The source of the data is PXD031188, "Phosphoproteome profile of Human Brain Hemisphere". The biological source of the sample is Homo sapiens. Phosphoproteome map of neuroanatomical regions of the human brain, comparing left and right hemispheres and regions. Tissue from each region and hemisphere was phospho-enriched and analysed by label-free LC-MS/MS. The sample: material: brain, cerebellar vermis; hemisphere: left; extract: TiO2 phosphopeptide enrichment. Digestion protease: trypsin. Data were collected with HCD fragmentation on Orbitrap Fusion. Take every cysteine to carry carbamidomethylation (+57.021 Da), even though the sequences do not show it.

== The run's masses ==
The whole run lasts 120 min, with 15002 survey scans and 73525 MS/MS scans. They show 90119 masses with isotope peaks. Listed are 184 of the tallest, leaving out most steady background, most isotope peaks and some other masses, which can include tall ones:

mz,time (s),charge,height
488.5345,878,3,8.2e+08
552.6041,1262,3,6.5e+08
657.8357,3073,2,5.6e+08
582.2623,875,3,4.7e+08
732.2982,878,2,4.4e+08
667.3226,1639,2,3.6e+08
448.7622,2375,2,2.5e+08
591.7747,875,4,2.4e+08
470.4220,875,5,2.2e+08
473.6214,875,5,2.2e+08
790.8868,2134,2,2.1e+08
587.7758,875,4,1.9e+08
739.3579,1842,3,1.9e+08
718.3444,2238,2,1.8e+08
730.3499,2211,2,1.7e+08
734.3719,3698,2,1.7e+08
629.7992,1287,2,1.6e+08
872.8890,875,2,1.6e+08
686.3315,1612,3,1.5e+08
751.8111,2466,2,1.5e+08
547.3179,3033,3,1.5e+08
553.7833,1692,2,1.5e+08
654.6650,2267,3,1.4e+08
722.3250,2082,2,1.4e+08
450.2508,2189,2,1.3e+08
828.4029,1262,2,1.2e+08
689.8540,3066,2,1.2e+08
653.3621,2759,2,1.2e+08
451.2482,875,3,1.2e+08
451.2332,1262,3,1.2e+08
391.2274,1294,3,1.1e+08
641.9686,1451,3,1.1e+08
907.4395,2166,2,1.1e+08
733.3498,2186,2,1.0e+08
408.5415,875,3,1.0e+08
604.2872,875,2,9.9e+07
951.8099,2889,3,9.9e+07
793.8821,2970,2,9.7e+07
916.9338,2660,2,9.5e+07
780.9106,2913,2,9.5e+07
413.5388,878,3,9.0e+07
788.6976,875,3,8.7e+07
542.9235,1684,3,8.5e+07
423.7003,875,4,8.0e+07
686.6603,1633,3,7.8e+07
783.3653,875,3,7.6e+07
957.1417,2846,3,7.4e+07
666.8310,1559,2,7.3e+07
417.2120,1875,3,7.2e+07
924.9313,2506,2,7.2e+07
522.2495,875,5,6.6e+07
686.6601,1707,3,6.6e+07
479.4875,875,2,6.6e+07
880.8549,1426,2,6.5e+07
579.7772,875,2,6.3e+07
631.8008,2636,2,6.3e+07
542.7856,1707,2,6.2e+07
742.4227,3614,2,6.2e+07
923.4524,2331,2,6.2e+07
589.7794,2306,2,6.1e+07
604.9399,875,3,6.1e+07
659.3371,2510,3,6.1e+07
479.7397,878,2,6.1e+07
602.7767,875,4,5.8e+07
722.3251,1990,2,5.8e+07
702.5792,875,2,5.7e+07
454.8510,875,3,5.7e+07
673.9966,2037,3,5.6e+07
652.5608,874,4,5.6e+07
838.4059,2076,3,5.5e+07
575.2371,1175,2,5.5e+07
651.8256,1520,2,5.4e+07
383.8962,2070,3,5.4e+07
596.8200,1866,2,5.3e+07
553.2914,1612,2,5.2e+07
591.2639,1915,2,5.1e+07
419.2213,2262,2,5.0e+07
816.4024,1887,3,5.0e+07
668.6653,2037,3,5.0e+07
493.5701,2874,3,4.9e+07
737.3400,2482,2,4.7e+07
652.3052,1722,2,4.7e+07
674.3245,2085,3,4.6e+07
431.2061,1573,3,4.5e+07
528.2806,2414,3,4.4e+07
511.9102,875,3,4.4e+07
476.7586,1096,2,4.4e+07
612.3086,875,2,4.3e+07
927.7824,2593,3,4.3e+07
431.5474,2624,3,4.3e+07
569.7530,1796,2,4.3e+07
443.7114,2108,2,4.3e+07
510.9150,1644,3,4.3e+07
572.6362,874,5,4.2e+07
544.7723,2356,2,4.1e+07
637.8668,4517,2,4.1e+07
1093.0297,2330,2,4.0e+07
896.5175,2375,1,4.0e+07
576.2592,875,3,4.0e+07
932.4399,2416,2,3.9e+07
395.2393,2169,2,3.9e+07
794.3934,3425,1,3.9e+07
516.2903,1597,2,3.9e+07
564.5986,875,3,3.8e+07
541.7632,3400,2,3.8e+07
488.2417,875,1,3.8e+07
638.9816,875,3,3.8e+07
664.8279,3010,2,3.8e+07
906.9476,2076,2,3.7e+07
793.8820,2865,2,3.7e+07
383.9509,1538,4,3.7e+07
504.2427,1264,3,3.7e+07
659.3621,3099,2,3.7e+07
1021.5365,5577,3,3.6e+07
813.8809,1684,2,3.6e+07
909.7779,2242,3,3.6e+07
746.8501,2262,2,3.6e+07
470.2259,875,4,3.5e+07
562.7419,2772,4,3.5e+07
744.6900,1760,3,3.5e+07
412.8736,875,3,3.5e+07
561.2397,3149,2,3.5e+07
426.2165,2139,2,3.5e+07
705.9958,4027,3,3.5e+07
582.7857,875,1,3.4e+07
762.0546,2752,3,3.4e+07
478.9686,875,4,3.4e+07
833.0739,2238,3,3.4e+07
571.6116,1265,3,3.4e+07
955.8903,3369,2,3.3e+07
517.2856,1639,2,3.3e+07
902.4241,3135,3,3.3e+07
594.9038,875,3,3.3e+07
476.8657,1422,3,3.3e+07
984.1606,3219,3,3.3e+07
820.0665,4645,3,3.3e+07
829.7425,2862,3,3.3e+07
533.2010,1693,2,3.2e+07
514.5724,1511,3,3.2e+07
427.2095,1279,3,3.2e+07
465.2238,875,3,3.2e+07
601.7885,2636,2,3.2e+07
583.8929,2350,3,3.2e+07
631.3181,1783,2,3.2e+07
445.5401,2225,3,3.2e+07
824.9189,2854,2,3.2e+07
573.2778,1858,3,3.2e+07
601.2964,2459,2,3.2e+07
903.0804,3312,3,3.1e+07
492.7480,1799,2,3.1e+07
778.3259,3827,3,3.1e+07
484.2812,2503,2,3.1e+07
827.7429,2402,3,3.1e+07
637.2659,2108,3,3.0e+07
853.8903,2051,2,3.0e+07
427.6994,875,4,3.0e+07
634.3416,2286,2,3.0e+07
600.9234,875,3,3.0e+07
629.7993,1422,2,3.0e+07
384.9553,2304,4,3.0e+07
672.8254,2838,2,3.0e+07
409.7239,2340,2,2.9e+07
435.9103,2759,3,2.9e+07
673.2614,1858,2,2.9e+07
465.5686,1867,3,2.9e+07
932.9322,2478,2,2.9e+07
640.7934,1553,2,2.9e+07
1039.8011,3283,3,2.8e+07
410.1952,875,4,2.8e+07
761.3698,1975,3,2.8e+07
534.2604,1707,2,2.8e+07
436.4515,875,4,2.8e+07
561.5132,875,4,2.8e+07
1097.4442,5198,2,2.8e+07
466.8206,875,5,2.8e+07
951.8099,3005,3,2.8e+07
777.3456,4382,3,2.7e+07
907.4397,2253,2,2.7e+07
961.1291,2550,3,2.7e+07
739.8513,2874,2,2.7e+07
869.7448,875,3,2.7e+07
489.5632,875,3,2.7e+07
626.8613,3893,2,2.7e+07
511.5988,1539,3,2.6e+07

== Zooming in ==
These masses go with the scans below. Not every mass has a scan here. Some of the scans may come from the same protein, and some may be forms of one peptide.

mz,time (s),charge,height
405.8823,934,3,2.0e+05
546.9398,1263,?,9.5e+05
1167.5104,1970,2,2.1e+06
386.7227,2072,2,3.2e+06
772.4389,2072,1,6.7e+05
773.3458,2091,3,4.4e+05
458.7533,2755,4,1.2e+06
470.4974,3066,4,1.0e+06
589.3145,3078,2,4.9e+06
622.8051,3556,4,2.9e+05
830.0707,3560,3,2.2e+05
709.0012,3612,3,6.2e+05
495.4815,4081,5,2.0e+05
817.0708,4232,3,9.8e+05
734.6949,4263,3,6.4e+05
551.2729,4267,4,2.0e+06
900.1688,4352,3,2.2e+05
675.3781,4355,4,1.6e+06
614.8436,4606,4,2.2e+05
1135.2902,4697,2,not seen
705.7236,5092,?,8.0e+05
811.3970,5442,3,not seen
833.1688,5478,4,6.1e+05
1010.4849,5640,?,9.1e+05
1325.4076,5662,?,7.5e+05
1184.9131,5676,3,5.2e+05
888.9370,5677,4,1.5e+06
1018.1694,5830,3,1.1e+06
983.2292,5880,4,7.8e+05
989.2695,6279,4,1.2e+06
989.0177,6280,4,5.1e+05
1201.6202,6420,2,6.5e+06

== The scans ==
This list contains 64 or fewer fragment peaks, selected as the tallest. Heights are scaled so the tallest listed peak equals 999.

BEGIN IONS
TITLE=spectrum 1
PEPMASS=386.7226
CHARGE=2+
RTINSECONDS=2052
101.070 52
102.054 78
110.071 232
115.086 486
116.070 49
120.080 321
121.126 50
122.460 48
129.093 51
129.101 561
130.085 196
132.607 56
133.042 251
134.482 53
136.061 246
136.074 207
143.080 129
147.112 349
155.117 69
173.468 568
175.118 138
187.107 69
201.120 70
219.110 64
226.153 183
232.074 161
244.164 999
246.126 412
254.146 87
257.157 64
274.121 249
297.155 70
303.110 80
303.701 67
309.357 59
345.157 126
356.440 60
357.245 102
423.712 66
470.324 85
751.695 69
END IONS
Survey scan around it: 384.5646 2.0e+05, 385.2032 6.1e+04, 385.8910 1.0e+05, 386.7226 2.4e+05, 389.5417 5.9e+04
Possible peptides:
* AACLLPK: very high, 98%
Assignments: 115.086: a2 | 129.101: y1-H2O | 130.085: y1-NH3 | 133.042: imm C(cam) | 143.080: b2 | 147.112: y1 | 226.153: y2-H2O | 244.164: y2 | 303.110: b3 | 345.157: internal-ACL | 357.245: y3 | 470.324: y4

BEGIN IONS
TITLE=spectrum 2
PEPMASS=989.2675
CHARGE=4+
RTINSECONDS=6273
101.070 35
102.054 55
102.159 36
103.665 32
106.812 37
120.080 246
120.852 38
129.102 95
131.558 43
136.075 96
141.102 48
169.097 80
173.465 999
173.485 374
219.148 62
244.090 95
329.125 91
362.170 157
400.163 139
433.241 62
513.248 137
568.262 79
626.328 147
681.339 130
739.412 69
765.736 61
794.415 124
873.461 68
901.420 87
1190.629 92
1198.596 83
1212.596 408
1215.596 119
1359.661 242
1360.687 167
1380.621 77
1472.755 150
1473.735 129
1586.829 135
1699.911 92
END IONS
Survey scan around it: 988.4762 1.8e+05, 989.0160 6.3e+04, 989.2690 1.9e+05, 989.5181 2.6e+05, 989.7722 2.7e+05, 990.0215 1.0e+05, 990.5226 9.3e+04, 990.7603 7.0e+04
Possible peptides: unassigned

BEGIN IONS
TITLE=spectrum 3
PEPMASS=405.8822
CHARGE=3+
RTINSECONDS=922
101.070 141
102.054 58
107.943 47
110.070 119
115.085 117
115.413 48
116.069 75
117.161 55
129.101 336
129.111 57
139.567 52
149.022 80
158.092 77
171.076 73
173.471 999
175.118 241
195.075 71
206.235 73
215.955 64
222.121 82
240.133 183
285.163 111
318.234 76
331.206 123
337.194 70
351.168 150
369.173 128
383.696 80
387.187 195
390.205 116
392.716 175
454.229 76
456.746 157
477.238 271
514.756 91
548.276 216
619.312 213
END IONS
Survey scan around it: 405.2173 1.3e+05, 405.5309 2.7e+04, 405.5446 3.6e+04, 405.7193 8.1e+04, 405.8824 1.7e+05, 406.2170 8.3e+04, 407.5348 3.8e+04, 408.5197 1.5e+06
Possible peptides:
* EKEPIAASTNR: very high, 99%
Assignments: 102.054: a1 | 129.111: imm R | 158.092: y1-NH3 | 175.118: y1 | 240.133: b2-H2O | 369.173: b3-H2O | 387.187: b3 | 390.205: y3 | 477.238: y4 | 548.276: y5 | 619.312: y6

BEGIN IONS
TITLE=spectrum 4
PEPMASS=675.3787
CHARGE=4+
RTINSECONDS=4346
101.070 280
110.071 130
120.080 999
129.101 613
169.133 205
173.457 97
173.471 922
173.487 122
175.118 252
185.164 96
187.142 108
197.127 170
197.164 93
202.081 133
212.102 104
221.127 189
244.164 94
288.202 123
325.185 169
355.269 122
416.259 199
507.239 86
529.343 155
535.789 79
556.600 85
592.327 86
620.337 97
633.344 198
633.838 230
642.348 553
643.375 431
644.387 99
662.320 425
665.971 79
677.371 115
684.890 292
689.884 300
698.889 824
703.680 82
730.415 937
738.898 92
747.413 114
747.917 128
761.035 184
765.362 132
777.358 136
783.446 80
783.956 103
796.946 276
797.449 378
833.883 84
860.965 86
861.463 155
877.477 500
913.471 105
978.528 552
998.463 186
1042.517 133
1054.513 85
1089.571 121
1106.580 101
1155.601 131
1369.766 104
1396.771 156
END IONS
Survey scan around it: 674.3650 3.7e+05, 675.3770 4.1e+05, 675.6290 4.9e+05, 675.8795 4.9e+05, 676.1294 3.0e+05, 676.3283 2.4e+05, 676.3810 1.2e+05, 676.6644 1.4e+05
Possible peptides:
* KLLEGEENRITIPVQTFSNLQIR: very high, 99%
Assignments: 101.070: imm Q | 120.080: imm F | 169.133: b3-H2O++ | 175.118: y1 | 197.127: internal-PV | 202.081: internal-SN | 288.202: y2 | 325.185: internal-PVQ | 355.269: b3 | 416.259: y3 | 529.343: y4 | 633.344: b11-H2O++ | 633.838: b11-NH3++ | 642.348: b11++ | 689.884: b12-H2O++ | 698.889: b12++ | 730.415: y6 | 738.898: b13-NH3++ | 747.413: b13++ | 747.917: b13++ isotope | 796.946: b14++ | 797.449: b14++ isotope | 877.477: y7 | 978.528: y8 | 1089.571: y9-NH3 | 1106.580: y9 | 1396.771: b12

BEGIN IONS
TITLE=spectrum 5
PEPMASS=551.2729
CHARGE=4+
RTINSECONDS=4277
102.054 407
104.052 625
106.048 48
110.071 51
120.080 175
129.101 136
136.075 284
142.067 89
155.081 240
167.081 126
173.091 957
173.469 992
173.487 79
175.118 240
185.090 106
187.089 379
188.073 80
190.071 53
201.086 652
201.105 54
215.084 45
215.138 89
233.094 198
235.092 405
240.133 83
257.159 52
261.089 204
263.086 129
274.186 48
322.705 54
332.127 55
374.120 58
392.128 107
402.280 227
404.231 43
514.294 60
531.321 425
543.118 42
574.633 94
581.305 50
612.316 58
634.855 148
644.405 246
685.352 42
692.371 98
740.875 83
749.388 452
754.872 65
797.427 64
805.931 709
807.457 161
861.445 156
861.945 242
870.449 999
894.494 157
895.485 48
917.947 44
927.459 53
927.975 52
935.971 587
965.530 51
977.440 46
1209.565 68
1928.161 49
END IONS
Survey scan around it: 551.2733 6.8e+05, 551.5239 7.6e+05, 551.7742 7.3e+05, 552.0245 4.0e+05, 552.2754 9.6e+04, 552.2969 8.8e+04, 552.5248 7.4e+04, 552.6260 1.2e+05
Possible peptides:
* AEMMELNDRFASYIEKVR: very high, 99%
Assignments: 102.054: imm E | 104.052: imm M | 120.080: imm F | 136.075: imm Y | 173.091: a2 | 175.118: y1 | 201.086: b2 | 233.094: internal-EM-CO | 235.092: internal-MM-CO | 257.159: y2-NH3 | 261.089: internal-EM | 263.086: internal-MM | 274.186: y2 | 322.705: y5++ | 332.127: b3 | 374.120: internal-EMM-H2O | 392.128: internal-EMM | 402.280: y3 | 514.294: y4-NH3 | 531.321: y4 | 634.855: y10++ | 644.405: y5 | 692.371: y11++ | 740.875: y12-NH3++ | 749.388: y12++ | 805.931: y13++ | 861.445: y14-H2O++ | 861.945: y14-NH3++ | 870.449: y14++ | 894.494: y7 | 927.459: y15-NH3++ | 935.971: y15++ | 965.530: y8

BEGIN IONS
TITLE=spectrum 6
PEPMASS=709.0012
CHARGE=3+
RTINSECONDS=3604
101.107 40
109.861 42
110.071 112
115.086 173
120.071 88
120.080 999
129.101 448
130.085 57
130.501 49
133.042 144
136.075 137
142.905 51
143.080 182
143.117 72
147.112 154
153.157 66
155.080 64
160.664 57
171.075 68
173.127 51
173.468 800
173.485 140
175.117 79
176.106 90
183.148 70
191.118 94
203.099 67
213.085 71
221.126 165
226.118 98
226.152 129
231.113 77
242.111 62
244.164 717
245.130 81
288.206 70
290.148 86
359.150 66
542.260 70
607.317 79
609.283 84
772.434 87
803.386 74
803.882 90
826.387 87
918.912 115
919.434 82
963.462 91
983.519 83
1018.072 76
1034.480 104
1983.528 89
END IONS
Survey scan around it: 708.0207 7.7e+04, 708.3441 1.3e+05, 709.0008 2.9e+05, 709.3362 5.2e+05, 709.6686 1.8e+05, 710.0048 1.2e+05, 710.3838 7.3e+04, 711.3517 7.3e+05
Compared with scan 1, the neutral mass is about 1352.55 Da heavier. Shared peaks include scan 1's b2, y1 and y2.
Possible peptides:
* AAFTECCQAADKAACLLPK: high, 90%
Assignments: 101.107: imm K | 115.086: a2 | 120.080: imm F | 129.101: y1-H2O | 130.085: y1-NH3 | 133.042: imm C(cam) | 143.080: b2 | 147.112: y1 | 226.152: y2-H2O | 244.164: y2 | 290.148: b3 | 772.434: y7

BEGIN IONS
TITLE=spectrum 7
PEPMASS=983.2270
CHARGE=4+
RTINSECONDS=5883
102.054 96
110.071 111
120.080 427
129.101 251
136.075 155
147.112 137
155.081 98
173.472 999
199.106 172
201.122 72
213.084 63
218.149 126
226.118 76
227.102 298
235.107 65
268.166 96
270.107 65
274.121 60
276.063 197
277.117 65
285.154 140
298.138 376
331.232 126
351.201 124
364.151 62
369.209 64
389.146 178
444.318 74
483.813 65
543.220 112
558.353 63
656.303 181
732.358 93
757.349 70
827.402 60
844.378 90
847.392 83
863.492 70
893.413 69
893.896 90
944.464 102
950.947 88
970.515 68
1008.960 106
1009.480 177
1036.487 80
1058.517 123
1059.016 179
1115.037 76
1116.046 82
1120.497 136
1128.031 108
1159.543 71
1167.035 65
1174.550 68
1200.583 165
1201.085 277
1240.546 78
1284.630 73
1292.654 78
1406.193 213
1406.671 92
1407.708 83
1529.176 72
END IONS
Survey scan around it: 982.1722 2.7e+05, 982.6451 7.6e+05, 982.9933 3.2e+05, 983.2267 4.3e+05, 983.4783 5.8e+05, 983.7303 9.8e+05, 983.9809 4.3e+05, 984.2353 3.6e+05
Possible peptides:
* ICDPGLTSFEPEALGNLVEGMDFHRFYFENLLAK: high, 90%
Assignments: 102.054: imm E | 110.071: imm H | 120.080: imm F | 129.101: y1-H2O | 136.075: imm Y | 147.112: y1 | 201.122: y2-NH3 | 218.149: y2 | 268.166: internal-PGL | 270.107: internal-DPG | 274.121: b2 | 285.154: internal-LGN | 298.138: internal-PEA | 331.232: y3 | 364.151: internal-SFE | 369.209: internal-PGLT | 389.146: b3 | 444.318: y4 | 543.220: b5 | 558.353: y5 | 656.303: b6 | 757.349: b7 | 844.378: b8 | 944.464: y15++ | 1058.517: y17++ | 1059.016: y17++ isotope | 1115.037: y18++ | 1120.497: b10 | 1200.583: y20++ | 1201.085: y20++ isotope | 1292.654: y22++

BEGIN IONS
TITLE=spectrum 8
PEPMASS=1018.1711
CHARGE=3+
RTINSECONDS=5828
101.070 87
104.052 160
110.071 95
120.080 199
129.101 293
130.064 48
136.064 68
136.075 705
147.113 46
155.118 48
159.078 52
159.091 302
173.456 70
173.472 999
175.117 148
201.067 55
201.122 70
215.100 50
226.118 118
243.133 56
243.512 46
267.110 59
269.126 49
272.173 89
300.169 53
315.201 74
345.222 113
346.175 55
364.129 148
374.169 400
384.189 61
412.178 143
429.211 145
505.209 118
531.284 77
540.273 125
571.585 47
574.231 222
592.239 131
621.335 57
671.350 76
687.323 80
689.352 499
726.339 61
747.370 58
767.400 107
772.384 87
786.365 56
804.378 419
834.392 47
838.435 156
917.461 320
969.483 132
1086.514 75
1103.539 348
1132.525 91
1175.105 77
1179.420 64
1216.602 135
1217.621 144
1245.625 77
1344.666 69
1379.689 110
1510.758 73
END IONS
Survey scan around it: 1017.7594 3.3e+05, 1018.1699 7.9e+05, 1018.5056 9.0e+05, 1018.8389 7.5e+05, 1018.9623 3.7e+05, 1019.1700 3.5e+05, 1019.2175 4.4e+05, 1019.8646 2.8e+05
Possible peptides:
* [-17.0265]-QVYMSLPQGEKVQAMYIWIDGTGEGLR: high, 90%
Assignments: 101.070: imm Q | 104.052: imm M | 136.075: imm Y | 159.091: imm W | 175.117: y1 | 201.122: internal-SL | 226.118: internal-PQ | 272.173: internal-IW-CO | 300.169: internal-IW | 345.222: y3 | 346.175: a3 | 374.169: b3 | 412.178: internal-PQGE | 429.211: internal-MSLP | 505.209: b4 | 531.284: y5 | 540.273: internal-PQGEK | 574.231: b5-H2O | 592.239: b5 | 689.352: y7 | 786.365: y8-H2O | 804.378: y8 | 917.461: y9 | 1086.514: y10-NH3 | 1103.539: y10 | 1379.689: y12

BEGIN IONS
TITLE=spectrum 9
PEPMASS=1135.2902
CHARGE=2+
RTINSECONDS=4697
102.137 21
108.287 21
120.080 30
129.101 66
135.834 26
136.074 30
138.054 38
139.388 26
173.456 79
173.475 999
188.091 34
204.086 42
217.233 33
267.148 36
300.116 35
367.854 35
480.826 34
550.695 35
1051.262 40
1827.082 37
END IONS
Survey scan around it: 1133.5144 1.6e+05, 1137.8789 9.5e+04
Possible peptides: none found

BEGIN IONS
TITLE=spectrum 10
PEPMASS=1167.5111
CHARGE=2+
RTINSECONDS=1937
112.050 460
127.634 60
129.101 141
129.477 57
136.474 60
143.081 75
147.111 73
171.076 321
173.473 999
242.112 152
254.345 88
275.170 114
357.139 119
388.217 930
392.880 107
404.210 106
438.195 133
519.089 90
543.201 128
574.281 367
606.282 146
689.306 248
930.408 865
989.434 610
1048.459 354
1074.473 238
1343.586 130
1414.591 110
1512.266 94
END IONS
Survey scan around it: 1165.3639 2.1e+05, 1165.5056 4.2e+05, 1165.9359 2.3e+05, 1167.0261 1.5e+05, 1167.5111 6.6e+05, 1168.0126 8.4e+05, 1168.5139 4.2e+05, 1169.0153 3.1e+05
Possible peptides:
* QPVYEEPSDEVEAM[+15.9949]TYLCR as its M+2 isotope: very low, 25%
Assignments: 930.408: b8

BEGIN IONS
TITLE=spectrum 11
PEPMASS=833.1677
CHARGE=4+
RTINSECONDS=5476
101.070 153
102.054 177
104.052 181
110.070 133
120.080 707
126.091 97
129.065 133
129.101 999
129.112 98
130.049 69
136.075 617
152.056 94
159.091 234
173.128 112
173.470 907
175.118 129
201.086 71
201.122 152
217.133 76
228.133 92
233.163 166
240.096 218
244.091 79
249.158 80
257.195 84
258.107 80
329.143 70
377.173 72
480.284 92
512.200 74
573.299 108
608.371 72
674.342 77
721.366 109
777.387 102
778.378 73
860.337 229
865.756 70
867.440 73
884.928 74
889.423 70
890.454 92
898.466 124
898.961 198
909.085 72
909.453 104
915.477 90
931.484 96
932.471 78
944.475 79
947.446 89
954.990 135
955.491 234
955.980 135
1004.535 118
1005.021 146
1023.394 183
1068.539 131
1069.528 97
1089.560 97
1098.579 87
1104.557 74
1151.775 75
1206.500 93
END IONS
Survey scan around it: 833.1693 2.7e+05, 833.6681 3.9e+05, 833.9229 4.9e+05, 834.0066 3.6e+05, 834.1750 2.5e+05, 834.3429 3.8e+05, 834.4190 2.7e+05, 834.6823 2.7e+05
Possible peptides:
* RMPCAEDYLSVVLNQLCVLHEKTPVSDR: high, 90%
Assignments: 101.070: imm Q | 102.054: imm E | 104.052: imm M | 110.070: imm H | 129.112: a1 | 136.075: imm Y | 175.118: y1 | 377.173: y3 | 512.200: b8++ | 573.299: y5 | 674.342: y6 | 860.337: b7 | 898.466: y15++ | 898.961: y15++ isotope | 931.484: y8 | 954.990: y16++ | 955.491: y16++ isotope | 1004.535: y17++ | 1023.394: b8 | 1068.539: y9 | 1206.500: b10-NH3

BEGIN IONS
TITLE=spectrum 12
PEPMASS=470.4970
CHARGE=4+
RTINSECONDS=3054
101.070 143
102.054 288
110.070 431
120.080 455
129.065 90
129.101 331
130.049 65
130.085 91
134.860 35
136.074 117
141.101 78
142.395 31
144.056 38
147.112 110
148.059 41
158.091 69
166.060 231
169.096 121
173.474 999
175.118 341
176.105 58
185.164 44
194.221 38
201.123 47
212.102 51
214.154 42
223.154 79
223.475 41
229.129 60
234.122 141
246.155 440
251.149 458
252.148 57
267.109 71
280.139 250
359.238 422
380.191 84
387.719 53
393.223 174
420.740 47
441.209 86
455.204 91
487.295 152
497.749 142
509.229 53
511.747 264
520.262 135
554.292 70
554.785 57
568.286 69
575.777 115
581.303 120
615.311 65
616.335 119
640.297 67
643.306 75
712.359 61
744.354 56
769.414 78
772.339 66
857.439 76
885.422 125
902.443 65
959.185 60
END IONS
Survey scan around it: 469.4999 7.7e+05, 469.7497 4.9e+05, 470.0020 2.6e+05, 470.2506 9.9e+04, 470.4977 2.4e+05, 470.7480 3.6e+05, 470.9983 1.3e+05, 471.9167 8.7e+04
Possible peptides:
* IHEEEVRELQEQLAR: very high, 99%
Assignments: 101.070: imm Q | 102.054: imm E | 110.070: imm H | 158.091: y1-NH3 | 175.118: y1 | 223.154: a2 | 229.129: y2-NH3 | 246.155: y2 | 251.149: b2 | 359.238: y3 | 380.191: b3 | 487.295: y4 | 509.229: b4 | 511.747: b8++ | 568.286: b9++ | 616.335: y5

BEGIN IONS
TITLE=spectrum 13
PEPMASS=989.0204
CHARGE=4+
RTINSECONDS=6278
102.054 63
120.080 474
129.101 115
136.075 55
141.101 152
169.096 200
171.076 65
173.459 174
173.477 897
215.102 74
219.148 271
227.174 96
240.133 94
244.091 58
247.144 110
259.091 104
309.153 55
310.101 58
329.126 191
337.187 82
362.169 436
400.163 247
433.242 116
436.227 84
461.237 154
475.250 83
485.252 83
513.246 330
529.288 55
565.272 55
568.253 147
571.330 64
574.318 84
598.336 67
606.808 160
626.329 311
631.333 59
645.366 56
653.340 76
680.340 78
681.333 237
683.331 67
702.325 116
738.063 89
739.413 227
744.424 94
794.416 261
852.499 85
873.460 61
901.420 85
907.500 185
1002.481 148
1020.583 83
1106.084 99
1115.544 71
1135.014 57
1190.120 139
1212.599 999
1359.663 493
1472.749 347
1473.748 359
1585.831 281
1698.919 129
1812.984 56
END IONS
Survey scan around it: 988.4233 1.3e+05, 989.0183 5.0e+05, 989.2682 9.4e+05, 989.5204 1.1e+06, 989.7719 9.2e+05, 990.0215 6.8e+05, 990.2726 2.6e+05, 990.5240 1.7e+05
Possible peptides:
* FVDVLGLEEESLGSVPAPACALLLLFPLTAQHENFR: very high, 99%
Assignments: 102.054: imm E | 120.080: imm F | 141.101: internal-PA-CO | 169.096: internal-PA | 215.102: internal-VD | 219.148: a2 | 227.174: internal-LL | 240.133: internal-APA | 244.091: internal-EN | 247.144: b2 | 259.091: internal-EE | 329.126: internal-PAC | 337.187: internal-PAPA | 362.169: b3 | 400.163: internal-APAC | 433.242: a4 | 436.227: y3 | 461.237: b4 | 513.246: internal-PACAL | 529.288: y13+++ | 565.272: y4 | 568.253: internal-PAPACA | 574.318: b5 | 606.808: y10++ | 626.329: internal-PACALL | 631.333: b6 | 680.340: y11++ | 702.325: y5 | 744.424: b7 | 873.460: b8 | 901.420: y7 | 1002.481: y8 | 1106.084: y19++ | 1115.544: y9 | 1190.120: y21++ | 1212.599: y10 | 1359.663: y11 | 1472.749: y12 | 1473.748: y12 isotope | 1585.831: y13 | 1698.919: y14

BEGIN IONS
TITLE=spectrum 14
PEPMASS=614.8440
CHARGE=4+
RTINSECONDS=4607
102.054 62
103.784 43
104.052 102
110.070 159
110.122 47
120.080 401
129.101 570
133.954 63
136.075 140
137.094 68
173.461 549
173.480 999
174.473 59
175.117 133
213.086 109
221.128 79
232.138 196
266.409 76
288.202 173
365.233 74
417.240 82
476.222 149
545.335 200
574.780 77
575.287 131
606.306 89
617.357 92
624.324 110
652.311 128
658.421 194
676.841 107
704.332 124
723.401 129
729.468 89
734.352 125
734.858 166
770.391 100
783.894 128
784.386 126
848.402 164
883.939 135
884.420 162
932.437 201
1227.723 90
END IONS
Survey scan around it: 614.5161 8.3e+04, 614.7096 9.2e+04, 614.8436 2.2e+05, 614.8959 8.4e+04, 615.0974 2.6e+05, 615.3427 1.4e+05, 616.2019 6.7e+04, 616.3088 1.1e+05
Possible peptides:
* [-17.0265]-QQVHVELDVAKPDLTAALKEIR: high, 90%
Assignments: 102.054: imm E | 110.070: imm H | 175.117: y1 | 288.202: y2 | 365.233: y6++ | 417.240: y3 | 476.222: b4 | 545.335: y4 | 575.287: b5 | 658.421: y5 | 704.332: b6 | 729.468: y6 | 932.437: b8

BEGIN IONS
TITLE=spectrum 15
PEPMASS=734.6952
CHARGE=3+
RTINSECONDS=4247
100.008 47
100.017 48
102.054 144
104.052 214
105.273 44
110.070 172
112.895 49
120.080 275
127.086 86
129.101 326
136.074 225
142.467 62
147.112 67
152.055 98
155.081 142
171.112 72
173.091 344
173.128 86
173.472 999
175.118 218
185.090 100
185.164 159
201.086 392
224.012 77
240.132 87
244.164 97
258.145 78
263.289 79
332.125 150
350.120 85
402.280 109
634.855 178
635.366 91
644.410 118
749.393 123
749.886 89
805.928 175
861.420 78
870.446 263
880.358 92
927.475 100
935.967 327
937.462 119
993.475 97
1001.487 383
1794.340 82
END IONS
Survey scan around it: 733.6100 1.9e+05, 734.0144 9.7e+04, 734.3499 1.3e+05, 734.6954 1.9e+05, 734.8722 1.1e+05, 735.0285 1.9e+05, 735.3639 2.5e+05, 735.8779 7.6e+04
Same neutral mass as scan 5, at another charge and at about the same time. Recurring here: that scan's y1, y3, y5, y10++, y12++, y13++, y14++ and y15++.
Possible peptides:
* AEMMELNDRFASYIEKVR: very high, 99%
Assignments: 102.054: imm E | 104.052: imm M | 120.080: imm F | 136.074: imm Y | 173.091: a2 | 175.118: y1 | 201.086: b2 | 240.132: internal-EK-H2O | 258.145: internal-EK | 332.125: b3 | 402.280: y3 | 634.855: y10++ | 644.410: y5 | 749.393: y12++ | 805.928: y13++ | 870.446: y14++ | 927.475: y15-NH3++ | 935.967: y15++ | 1001.487: y16++

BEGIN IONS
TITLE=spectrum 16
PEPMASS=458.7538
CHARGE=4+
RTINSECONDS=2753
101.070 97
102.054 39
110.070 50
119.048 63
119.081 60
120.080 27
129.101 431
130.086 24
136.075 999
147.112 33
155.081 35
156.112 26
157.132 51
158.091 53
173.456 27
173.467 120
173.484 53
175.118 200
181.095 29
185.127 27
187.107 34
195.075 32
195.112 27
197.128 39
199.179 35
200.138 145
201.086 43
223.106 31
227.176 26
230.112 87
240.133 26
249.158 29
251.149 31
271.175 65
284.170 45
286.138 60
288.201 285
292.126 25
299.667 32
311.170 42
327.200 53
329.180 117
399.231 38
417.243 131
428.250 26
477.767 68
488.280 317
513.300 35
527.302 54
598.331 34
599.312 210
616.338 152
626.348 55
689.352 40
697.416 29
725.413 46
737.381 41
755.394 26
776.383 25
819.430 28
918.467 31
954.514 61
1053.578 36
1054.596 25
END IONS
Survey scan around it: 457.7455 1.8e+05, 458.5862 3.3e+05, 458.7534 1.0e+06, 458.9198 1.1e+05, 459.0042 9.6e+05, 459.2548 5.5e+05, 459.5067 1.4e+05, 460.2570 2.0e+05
Possible peptides:
* AKEPTKLADVYQAELR: very high, 99%
Assignments: 101.070: imm Q | 102.054: imm E | 136.075: imm Y | 157.132: internal-LA-CO | 158.091: y1-NH3 | 175.118: y1 | 185.127: internal-LA | 200.138: b2 | 201.086: internal-AE | 271.175: y2-NH3 | 286.138: internal-ADV | 288.201: y2 | 292.126: internal-YQ | 299.667: y5-H2O++ | 311.170: b3-H2O | 327.200: internal-PTK | 329.180: b3 | 399.231: y3-H2O | 417.243: y3 | 428.250: internal-KLAD | 477.767: b9++ | 488.280: y4 | 527.302: b10++ | 598.331: y5-H2O | 599.312: y5-NH3 | 616.338: y5 | 626.348: internal-PTKLAD | 954.514: b9 | 1053.578: b10

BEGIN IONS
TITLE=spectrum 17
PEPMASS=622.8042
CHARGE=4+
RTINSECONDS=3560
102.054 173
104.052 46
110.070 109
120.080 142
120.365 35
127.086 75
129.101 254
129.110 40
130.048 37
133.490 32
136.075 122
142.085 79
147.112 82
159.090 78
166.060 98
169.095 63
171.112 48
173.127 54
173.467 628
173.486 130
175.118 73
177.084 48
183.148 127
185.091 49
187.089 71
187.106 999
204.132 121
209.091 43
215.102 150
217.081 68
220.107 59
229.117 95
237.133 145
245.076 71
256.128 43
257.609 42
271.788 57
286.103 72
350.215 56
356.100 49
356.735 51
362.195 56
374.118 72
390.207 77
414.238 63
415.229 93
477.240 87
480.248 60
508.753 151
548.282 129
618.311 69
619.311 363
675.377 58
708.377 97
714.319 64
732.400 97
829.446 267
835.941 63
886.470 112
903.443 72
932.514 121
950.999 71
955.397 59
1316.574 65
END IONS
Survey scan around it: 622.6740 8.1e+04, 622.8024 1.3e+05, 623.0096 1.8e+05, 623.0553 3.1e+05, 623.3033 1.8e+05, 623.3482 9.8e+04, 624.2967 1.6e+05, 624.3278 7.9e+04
Compared with scan 3, the neutral mass is about 1272.56 Da heavier. Recurring here: that scan's y1, y3, y4, y5 and y6.
Possible peptides:
* DVEDEETWIREKEPIAASTNR: very high, 99%
Assignments: 102.054: imm E | 159.090: imm W | 175.118: y1 | 187.106: a2 | 215.102: b2 | 374.118: internal-EDE | 390.207: y3 | 415.229: y8++ | 477.240: y4 | 548.282: y5 | 619.311: y6 | 732.400: y7 | 829.446: y8 | 835.941: y14++ | 886.470: y15++ | 950.999: y16++

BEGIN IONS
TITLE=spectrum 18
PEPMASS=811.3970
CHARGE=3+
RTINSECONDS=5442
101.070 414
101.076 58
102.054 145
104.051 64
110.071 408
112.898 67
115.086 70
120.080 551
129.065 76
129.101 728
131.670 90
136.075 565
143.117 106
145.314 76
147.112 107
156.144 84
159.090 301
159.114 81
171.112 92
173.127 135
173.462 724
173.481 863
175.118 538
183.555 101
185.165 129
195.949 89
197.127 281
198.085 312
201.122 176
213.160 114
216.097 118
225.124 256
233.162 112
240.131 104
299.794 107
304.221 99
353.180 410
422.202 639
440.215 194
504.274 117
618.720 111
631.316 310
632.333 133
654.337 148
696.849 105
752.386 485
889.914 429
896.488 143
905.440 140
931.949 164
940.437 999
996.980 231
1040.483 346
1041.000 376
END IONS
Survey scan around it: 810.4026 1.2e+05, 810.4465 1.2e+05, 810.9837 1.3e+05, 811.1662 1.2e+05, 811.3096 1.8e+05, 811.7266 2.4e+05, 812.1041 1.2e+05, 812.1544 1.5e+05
Possible peptides:
* [-17.0265]-QLQSLTCDLESLRGTNESLER: high, 90%
Assignments: 101.070: imm Q | 102.054: imm E | 175.118: y1 | 197.127: a2 | 225.124: b2 | 353.180: b3 | 422.202: b4-H2O | 440.215: b4 | 504.274: y4 | 654.337: b6 | 752.386: y13++ | 889.914: y15++ | 940.437: y16++ | 996.980: y17++

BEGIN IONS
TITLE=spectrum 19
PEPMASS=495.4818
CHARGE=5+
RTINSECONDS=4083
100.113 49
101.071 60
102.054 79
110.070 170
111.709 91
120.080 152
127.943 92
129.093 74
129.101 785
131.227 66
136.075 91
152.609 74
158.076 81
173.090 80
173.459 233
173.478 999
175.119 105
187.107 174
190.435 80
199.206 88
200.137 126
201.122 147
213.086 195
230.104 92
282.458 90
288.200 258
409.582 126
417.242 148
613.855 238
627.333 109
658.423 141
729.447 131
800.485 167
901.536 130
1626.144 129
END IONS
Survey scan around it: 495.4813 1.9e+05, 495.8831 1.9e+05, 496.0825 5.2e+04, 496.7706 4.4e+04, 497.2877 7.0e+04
Compared with scan 14, this peptide measures about 17.03 Da heavier. Shared peaks include scan 14's y1, y2, y3 and y5.
Possible peptides:
* QQVHVELDVAKPDLTAALKEIR: high, 90%
Assignments: 101.071: a1 | 102.054: imm E | 110.070: imm H | 175.119: y1 | 288.200: y2 | 409.582: y11+++ | 417.242: y3 | 613.855: y11++ | 658.423: y5 | 729.447: y6 | 800.485: y7 | 901.536: y8

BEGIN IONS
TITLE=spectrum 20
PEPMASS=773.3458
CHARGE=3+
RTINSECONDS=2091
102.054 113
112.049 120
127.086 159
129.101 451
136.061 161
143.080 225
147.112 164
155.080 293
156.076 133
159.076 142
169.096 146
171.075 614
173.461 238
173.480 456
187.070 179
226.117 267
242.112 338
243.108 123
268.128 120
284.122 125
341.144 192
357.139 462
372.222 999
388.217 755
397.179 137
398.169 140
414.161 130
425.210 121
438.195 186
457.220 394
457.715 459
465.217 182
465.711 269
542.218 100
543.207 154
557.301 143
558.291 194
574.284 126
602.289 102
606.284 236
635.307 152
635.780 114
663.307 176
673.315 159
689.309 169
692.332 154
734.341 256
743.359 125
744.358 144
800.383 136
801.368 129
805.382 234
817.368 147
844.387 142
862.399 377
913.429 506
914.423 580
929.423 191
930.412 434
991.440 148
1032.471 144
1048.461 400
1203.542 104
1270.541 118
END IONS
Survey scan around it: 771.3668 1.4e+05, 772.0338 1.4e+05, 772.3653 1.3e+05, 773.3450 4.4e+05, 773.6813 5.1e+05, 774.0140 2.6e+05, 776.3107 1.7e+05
Possible peptides: not identified

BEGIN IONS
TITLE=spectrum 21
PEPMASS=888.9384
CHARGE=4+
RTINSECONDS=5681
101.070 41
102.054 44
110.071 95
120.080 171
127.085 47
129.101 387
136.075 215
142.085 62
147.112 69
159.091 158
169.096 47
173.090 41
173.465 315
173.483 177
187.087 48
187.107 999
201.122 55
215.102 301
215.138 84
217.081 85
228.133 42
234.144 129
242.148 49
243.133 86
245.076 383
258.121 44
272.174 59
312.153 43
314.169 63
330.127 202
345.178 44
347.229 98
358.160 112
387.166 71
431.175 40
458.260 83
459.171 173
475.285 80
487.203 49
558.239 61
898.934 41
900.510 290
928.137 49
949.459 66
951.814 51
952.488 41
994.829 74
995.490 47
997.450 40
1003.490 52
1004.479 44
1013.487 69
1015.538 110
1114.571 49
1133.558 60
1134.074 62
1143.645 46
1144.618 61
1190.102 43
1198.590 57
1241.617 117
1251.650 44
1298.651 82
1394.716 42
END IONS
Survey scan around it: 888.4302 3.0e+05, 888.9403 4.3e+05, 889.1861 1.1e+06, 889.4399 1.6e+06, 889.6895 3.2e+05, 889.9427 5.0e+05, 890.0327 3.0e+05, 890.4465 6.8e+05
Possible peptides:
* DVDEIEAWISEKLQTASDESYKDPTNIQLSK: high, 90%
Assignments: 101.070: imm Q | 102.054: imm E | 129.101: y1-H2O | 136.075: imm Y | 147.112: y1 | 159.091: imm W | 173.090: internal-TA | 187.107: a2 | 201.122: internal-IS | 215.102: b2 | 215.138: internal-EI-CO | 217.081: internal-SE | 228.133: internal-NI | 234.144: y2 | 242.148: internal-LQ | 243.133: internal-EI | 245.076: internal-DE | 258.121: internal-AW | 314.169: internal-IEA | 330.127: b3 | 345.178: internal-SEK | 347.229: y3 | 358.160: internal-DEI | 387.166: internal-EAW | 431.175: a4 | 458.260: y4-NH3 | 459.171: b4 | 475.285: y4 | 487.203: internal-DEIE | 900.510: y8 | 949.459: b17-H2O++ | 1004.479: y18-NH3++ | 1015.538: y9 | 1241.617: y22++

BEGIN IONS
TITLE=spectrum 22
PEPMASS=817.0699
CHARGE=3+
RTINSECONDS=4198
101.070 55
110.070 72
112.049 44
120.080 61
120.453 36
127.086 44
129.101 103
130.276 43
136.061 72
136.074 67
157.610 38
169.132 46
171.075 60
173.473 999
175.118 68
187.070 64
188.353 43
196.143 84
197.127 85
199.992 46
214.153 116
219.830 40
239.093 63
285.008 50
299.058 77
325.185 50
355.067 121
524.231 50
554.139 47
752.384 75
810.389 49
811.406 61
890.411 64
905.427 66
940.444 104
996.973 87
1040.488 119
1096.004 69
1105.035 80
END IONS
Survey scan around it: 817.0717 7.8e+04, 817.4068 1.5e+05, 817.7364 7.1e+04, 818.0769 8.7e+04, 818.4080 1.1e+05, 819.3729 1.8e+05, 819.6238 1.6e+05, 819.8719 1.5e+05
Compared with scan 18, this peptide measures about 17.02 Da heavier. The peaks in common include that scan's y1, y13++, y16++ and y17++.
Possible peptides:
* QLQSLTCDLESLRGTNESLER: high, 90%
Assignments: 101.070: a1 | 175.118: y1 | 214.153: a2 | 752.384: y13++ | 811.406: p-NH3+++ | 905.427: y8 | 940.444: y16++ | 996.973: y17++ | 1040.488: y18++ | 1096.004: y19-NH3++

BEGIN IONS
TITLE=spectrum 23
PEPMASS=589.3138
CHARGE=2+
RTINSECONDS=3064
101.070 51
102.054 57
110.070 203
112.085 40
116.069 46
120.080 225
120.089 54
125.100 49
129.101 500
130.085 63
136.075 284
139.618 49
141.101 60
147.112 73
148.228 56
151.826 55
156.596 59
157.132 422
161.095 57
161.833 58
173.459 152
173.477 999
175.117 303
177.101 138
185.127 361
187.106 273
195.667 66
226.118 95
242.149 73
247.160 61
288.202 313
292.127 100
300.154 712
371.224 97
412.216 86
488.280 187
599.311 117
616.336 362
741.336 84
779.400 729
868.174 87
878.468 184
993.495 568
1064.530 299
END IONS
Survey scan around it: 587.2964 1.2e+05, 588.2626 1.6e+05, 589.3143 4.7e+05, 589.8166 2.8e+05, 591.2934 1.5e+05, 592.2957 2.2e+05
Compared with scan 16, the neutral mass is about 654.37 Da lighter. Recurring here: scan 16's y1, y2, y4 and y5.
Possible peptides:
* LADVYQAELR: very high, 99%
Assignments: 101.070: imm Q | 102.054: imm E | 112.085: imm R-NH3 | 136.075: imm Y | 157.132: a2 | 175.117: y1 | 185.127: b2 | 288.202: y2 | 292.127: internal-YQ | 300.154: b3 | 488.280: y4 | 599.311: y5-NH3 | 616.336: y5 | 779.400: y6 | 878.468: y7 | 993.495: y8 | 1064.530: y9

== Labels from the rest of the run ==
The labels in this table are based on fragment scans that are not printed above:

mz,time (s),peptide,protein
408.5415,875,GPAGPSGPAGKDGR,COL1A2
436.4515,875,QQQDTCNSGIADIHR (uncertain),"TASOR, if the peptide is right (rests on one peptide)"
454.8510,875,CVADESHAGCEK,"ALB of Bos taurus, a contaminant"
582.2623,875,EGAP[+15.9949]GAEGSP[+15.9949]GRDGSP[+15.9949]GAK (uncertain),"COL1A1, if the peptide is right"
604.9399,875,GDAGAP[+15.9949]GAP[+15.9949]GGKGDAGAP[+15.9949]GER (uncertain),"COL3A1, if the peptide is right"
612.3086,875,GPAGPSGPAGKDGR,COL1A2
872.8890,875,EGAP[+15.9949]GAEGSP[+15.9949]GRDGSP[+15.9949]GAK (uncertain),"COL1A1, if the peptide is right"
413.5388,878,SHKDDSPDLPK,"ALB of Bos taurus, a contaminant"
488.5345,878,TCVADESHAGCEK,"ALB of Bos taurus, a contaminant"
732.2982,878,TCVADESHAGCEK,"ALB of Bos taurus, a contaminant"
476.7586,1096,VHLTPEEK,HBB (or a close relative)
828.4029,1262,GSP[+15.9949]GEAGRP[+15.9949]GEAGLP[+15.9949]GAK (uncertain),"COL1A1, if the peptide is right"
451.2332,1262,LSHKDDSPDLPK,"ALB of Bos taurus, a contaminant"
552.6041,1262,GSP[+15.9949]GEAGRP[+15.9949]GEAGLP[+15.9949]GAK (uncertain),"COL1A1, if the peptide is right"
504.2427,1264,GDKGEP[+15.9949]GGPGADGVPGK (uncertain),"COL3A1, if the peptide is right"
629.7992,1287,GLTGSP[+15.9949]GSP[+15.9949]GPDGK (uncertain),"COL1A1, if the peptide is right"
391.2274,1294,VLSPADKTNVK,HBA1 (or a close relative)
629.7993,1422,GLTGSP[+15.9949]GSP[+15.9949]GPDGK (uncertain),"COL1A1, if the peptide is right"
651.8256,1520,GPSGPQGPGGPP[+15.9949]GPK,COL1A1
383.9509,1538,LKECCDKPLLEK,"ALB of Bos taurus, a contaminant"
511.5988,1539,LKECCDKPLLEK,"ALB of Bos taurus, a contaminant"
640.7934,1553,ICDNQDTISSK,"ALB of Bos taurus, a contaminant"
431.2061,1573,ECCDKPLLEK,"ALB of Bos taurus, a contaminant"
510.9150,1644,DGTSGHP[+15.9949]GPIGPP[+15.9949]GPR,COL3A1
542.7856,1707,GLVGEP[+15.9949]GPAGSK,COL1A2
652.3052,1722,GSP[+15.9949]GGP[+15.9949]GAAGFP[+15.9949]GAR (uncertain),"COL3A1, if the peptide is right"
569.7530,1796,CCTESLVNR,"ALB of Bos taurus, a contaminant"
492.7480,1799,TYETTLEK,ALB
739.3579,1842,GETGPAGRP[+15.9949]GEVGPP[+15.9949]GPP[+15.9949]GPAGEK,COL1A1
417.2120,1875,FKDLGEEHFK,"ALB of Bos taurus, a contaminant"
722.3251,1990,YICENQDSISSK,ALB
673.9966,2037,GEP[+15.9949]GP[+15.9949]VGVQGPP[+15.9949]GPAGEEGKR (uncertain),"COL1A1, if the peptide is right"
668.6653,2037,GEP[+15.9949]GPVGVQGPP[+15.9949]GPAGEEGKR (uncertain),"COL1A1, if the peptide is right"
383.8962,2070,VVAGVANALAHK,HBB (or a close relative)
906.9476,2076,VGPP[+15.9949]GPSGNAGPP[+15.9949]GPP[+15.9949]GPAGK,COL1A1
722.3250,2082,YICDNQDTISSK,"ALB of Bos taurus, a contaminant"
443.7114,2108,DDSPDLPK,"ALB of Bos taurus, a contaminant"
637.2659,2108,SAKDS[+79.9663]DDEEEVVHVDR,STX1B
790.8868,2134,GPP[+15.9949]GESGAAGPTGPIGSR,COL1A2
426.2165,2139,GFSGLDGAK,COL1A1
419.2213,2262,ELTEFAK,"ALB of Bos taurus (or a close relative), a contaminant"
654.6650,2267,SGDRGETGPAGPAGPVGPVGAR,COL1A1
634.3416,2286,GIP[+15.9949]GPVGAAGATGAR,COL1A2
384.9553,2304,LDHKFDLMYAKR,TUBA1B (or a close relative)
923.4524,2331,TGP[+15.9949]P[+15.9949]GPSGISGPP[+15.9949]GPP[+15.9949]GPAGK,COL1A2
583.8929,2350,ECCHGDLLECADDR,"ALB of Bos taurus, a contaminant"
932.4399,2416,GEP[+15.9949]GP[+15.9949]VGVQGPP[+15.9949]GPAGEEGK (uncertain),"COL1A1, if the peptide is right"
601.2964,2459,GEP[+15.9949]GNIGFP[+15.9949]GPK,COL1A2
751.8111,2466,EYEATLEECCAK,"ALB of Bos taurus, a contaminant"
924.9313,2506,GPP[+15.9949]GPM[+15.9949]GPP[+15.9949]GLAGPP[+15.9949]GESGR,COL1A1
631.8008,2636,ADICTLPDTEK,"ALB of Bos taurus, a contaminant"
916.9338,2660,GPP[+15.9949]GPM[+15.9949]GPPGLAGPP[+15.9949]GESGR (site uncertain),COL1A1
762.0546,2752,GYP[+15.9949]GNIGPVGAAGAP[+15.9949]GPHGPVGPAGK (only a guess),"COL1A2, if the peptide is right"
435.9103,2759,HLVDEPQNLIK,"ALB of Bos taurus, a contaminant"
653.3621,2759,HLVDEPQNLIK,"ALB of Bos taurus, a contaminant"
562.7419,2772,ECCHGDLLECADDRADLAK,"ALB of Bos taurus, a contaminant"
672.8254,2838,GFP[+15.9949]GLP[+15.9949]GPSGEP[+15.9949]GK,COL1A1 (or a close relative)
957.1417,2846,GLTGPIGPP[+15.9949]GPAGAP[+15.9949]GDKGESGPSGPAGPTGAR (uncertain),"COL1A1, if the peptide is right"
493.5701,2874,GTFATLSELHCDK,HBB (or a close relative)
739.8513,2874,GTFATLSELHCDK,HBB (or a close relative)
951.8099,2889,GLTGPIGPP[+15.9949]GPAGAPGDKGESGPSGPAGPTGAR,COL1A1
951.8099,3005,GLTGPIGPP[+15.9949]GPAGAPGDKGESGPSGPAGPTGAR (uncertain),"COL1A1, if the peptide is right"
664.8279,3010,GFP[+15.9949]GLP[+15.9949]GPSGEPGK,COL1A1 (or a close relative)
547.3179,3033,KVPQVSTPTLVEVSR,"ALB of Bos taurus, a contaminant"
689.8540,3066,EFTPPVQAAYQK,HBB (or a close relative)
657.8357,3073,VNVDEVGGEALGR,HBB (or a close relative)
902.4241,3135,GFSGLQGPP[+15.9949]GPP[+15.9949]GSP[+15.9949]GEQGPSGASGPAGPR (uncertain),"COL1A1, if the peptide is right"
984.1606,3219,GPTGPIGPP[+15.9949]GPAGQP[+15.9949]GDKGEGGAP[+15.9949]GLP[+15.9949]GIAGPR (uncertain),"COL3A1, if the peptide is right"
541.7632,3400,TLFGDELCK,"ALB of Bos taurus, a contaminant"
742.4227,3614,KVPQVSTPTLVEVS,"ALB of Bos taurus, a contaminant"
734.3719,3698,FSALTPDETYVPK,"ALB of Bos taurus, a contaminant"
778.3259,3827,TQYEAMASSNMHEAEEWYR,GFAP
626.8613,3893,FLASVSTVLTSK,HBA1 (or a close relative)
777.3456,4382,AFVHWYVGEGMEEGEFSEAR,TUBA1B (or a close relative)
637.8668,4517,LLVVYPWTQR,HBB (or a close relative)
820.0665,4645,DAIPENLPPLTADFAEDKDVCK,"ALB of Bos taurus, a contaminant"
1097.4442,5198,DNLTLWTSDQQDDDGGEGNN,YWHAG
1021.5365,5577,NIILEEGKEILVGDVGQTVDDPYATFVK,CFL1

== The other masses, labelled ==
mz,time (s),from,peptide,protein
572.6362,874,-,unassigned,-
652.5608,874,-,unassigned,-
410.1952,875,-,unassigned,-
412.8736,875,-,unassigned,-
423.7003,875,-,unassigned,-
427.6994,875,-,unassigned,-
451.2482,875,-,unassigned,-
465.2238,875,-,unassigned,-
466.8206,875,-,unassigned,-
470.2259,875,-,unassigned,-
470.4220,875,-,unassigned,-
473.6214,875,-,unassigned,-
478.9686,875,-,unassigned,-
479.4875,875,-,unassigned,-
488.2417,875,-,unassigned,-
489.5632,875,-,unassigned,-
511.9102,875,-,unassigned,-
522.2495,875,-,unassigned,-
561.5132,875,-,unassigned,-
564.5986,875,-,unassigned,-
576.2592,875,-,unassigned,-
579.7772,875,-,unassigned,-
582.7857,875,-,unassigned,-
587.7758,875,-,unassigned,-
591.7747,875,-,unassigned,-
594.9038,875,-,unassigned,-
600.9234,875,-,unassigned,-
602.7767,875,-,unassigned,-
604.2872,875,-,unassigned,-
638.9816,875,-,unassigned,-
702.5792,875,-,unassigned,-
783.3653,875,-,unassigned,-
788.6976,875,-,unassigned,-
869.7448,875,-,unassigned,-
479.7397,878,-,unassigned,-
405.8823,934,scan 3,EKEPIAASTNR,SPTAN1
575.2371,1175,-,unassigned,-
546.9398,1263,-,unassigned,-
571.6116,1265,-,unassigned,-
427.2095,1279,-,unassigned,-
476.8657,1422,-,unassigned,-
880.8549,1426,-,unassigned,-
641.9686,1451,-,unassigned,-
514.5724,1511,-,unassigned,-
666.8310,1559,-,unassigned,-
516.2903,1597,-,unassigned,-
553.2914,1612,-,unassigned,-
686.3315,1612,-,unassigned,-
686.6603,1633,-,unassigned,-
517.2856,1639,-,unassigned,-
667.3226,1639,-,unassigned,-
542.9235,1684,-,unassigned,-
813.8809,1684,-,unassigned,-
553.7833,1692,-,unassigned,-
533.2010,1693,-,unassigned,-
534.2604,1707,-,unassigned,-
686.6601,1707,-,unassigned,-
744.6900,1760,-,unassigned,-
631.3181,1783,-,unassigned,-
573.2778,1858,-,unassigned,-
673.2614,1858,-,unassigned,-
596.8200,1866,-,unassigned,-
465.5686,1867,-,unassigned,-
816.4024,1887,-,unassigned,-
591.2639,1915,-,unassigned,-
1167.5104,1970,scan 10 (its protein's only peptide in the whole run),QPVYEEPSDEVEAM[+15.9949]TYLCR as its M+2 isotope (only a guess),"PKDREJ, if the peptide is right (rests on one peptide)"
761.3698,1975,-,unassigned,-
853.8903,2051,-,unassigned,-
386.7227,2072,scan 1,AACLLPK,ALB
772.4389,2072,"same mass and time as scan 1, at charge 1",AACLLPK,ALB
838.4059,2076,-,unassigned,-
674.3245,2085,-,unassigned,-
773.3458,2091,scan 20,unassigned,-
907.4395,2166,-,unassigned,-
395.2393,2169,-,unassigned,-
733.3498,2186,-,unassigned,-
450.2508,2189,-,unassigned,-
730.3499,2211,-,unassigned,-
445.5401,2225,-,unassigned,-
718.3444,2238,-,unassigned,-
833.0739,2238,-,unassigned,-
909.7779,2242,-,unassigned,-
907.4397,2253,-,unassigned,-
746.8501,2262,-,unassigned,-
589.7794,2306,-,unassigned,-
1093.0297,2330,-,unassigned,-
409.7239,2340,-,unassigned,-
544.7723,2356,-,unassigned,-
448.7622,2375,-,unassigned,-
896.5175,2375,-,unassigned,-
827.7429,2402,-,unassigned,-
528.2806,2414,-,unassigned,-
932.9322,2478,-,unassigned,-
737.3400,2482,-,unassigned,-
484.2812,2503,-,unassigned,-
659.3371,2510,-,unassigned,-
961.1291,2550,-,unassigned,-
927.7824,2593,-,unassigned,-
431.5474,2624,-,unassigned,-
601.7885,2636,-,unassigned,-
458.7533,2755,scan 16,AKEPTKLADVYQAELR,GFAP
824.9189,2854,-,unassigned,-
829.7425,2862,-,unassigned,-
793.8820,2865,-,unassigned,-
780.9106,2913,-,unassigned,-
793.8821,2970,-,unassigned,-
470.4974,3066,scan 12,IHEEEVRELQEQLAR,GFAP
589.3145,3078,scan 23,LADVYQAELR,GFAP
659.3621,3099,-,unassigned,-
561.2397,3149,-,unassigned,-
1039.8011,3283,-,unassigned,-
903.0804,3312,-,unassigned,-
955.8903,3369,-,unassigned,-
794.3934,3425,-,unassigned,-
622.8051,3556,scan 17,DVEDEETWIREKEPIAASTNR,SPTAN1
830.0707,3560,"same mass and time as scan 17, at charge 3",DVEDEETWIREKEPIAASTNR,SPTAN1
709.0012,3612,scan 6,AAFTECCQAADKAACLLPK,ALB
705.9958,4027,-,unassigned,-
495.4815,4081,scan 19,QQVHVELDVAKPDLTAALKEIR,GFAP
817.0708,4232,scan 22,QLQSLTCDLESLRGTNESLER,GFAP
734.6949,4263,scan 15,AEMMELNDRFASYIEKVR,GFAP
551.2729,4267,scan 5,AEMMELNDRFASYIEKVR,GFAP
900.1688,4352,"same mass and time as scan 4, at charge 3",KLLEGEENRITIPVQTFSNLQIR,GFAP
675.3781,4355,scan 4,KLLEGEENRITIPVQTFSNLQIR,GFAP
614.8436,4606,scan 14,[-17.0265]-QQVHVELDVAKPDLTAALKEIR,GFAP
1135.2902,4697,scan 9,unassigned,-
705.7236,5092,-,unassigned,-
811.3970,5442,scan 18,[-17.0265]-QLQSLTCDLESLRGTNESLER,GFAP
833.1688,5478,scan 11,RMPCAEDYLSVVLNQLCVLHEKTPVSDR,ALB
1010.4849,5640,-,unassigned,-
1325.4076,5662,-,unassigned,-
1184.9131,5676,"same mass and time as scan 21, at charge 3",DVDEIEAWISEKLQTASDESYKDPTNIQLSK,a variant or close relative of SPTAN1
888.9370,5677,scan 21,DVDEIEAWISEKLQTASDESYKDPTNIQLSK,a variant or close relative of SPTAN1
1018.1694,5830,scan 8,[-17.0265]-QVYMSLPQGEKVQAMYIWIDGTGEGLR,GLUL
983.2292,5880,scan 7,ICDPGLTSFEPEALGNLVEGMDFHRFYFENLLAK,CAMK2B
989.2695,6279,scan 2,unassigned,-
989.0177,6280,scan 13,FVDVLGLEEESLGSVPAPACALLLLFPLTAQHENFR,UCHL1
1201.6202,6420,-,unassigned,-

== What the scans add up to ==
- Scans 1, 6 and 11: 3 peptides of Albumin (ALB, P02768). These scans cover residues 187-205 and 469-496 of its 609 residues.
- Scans 3, 17 and 21: 3 peptides of Spectrin alpha chain, non-erythrocytic 1 (SPTAN1, Q13813) or of its close relatives.
- Scans 4, 5, 12, 14, 15, 16, 18, 19, 22 and 23: 7 peptides of Glial fibrillary acidic protein (GFAP, P14136). These scans cover residues 71-88, 106-121, 203-239, 288-308 and 368-390 of its 432 residues.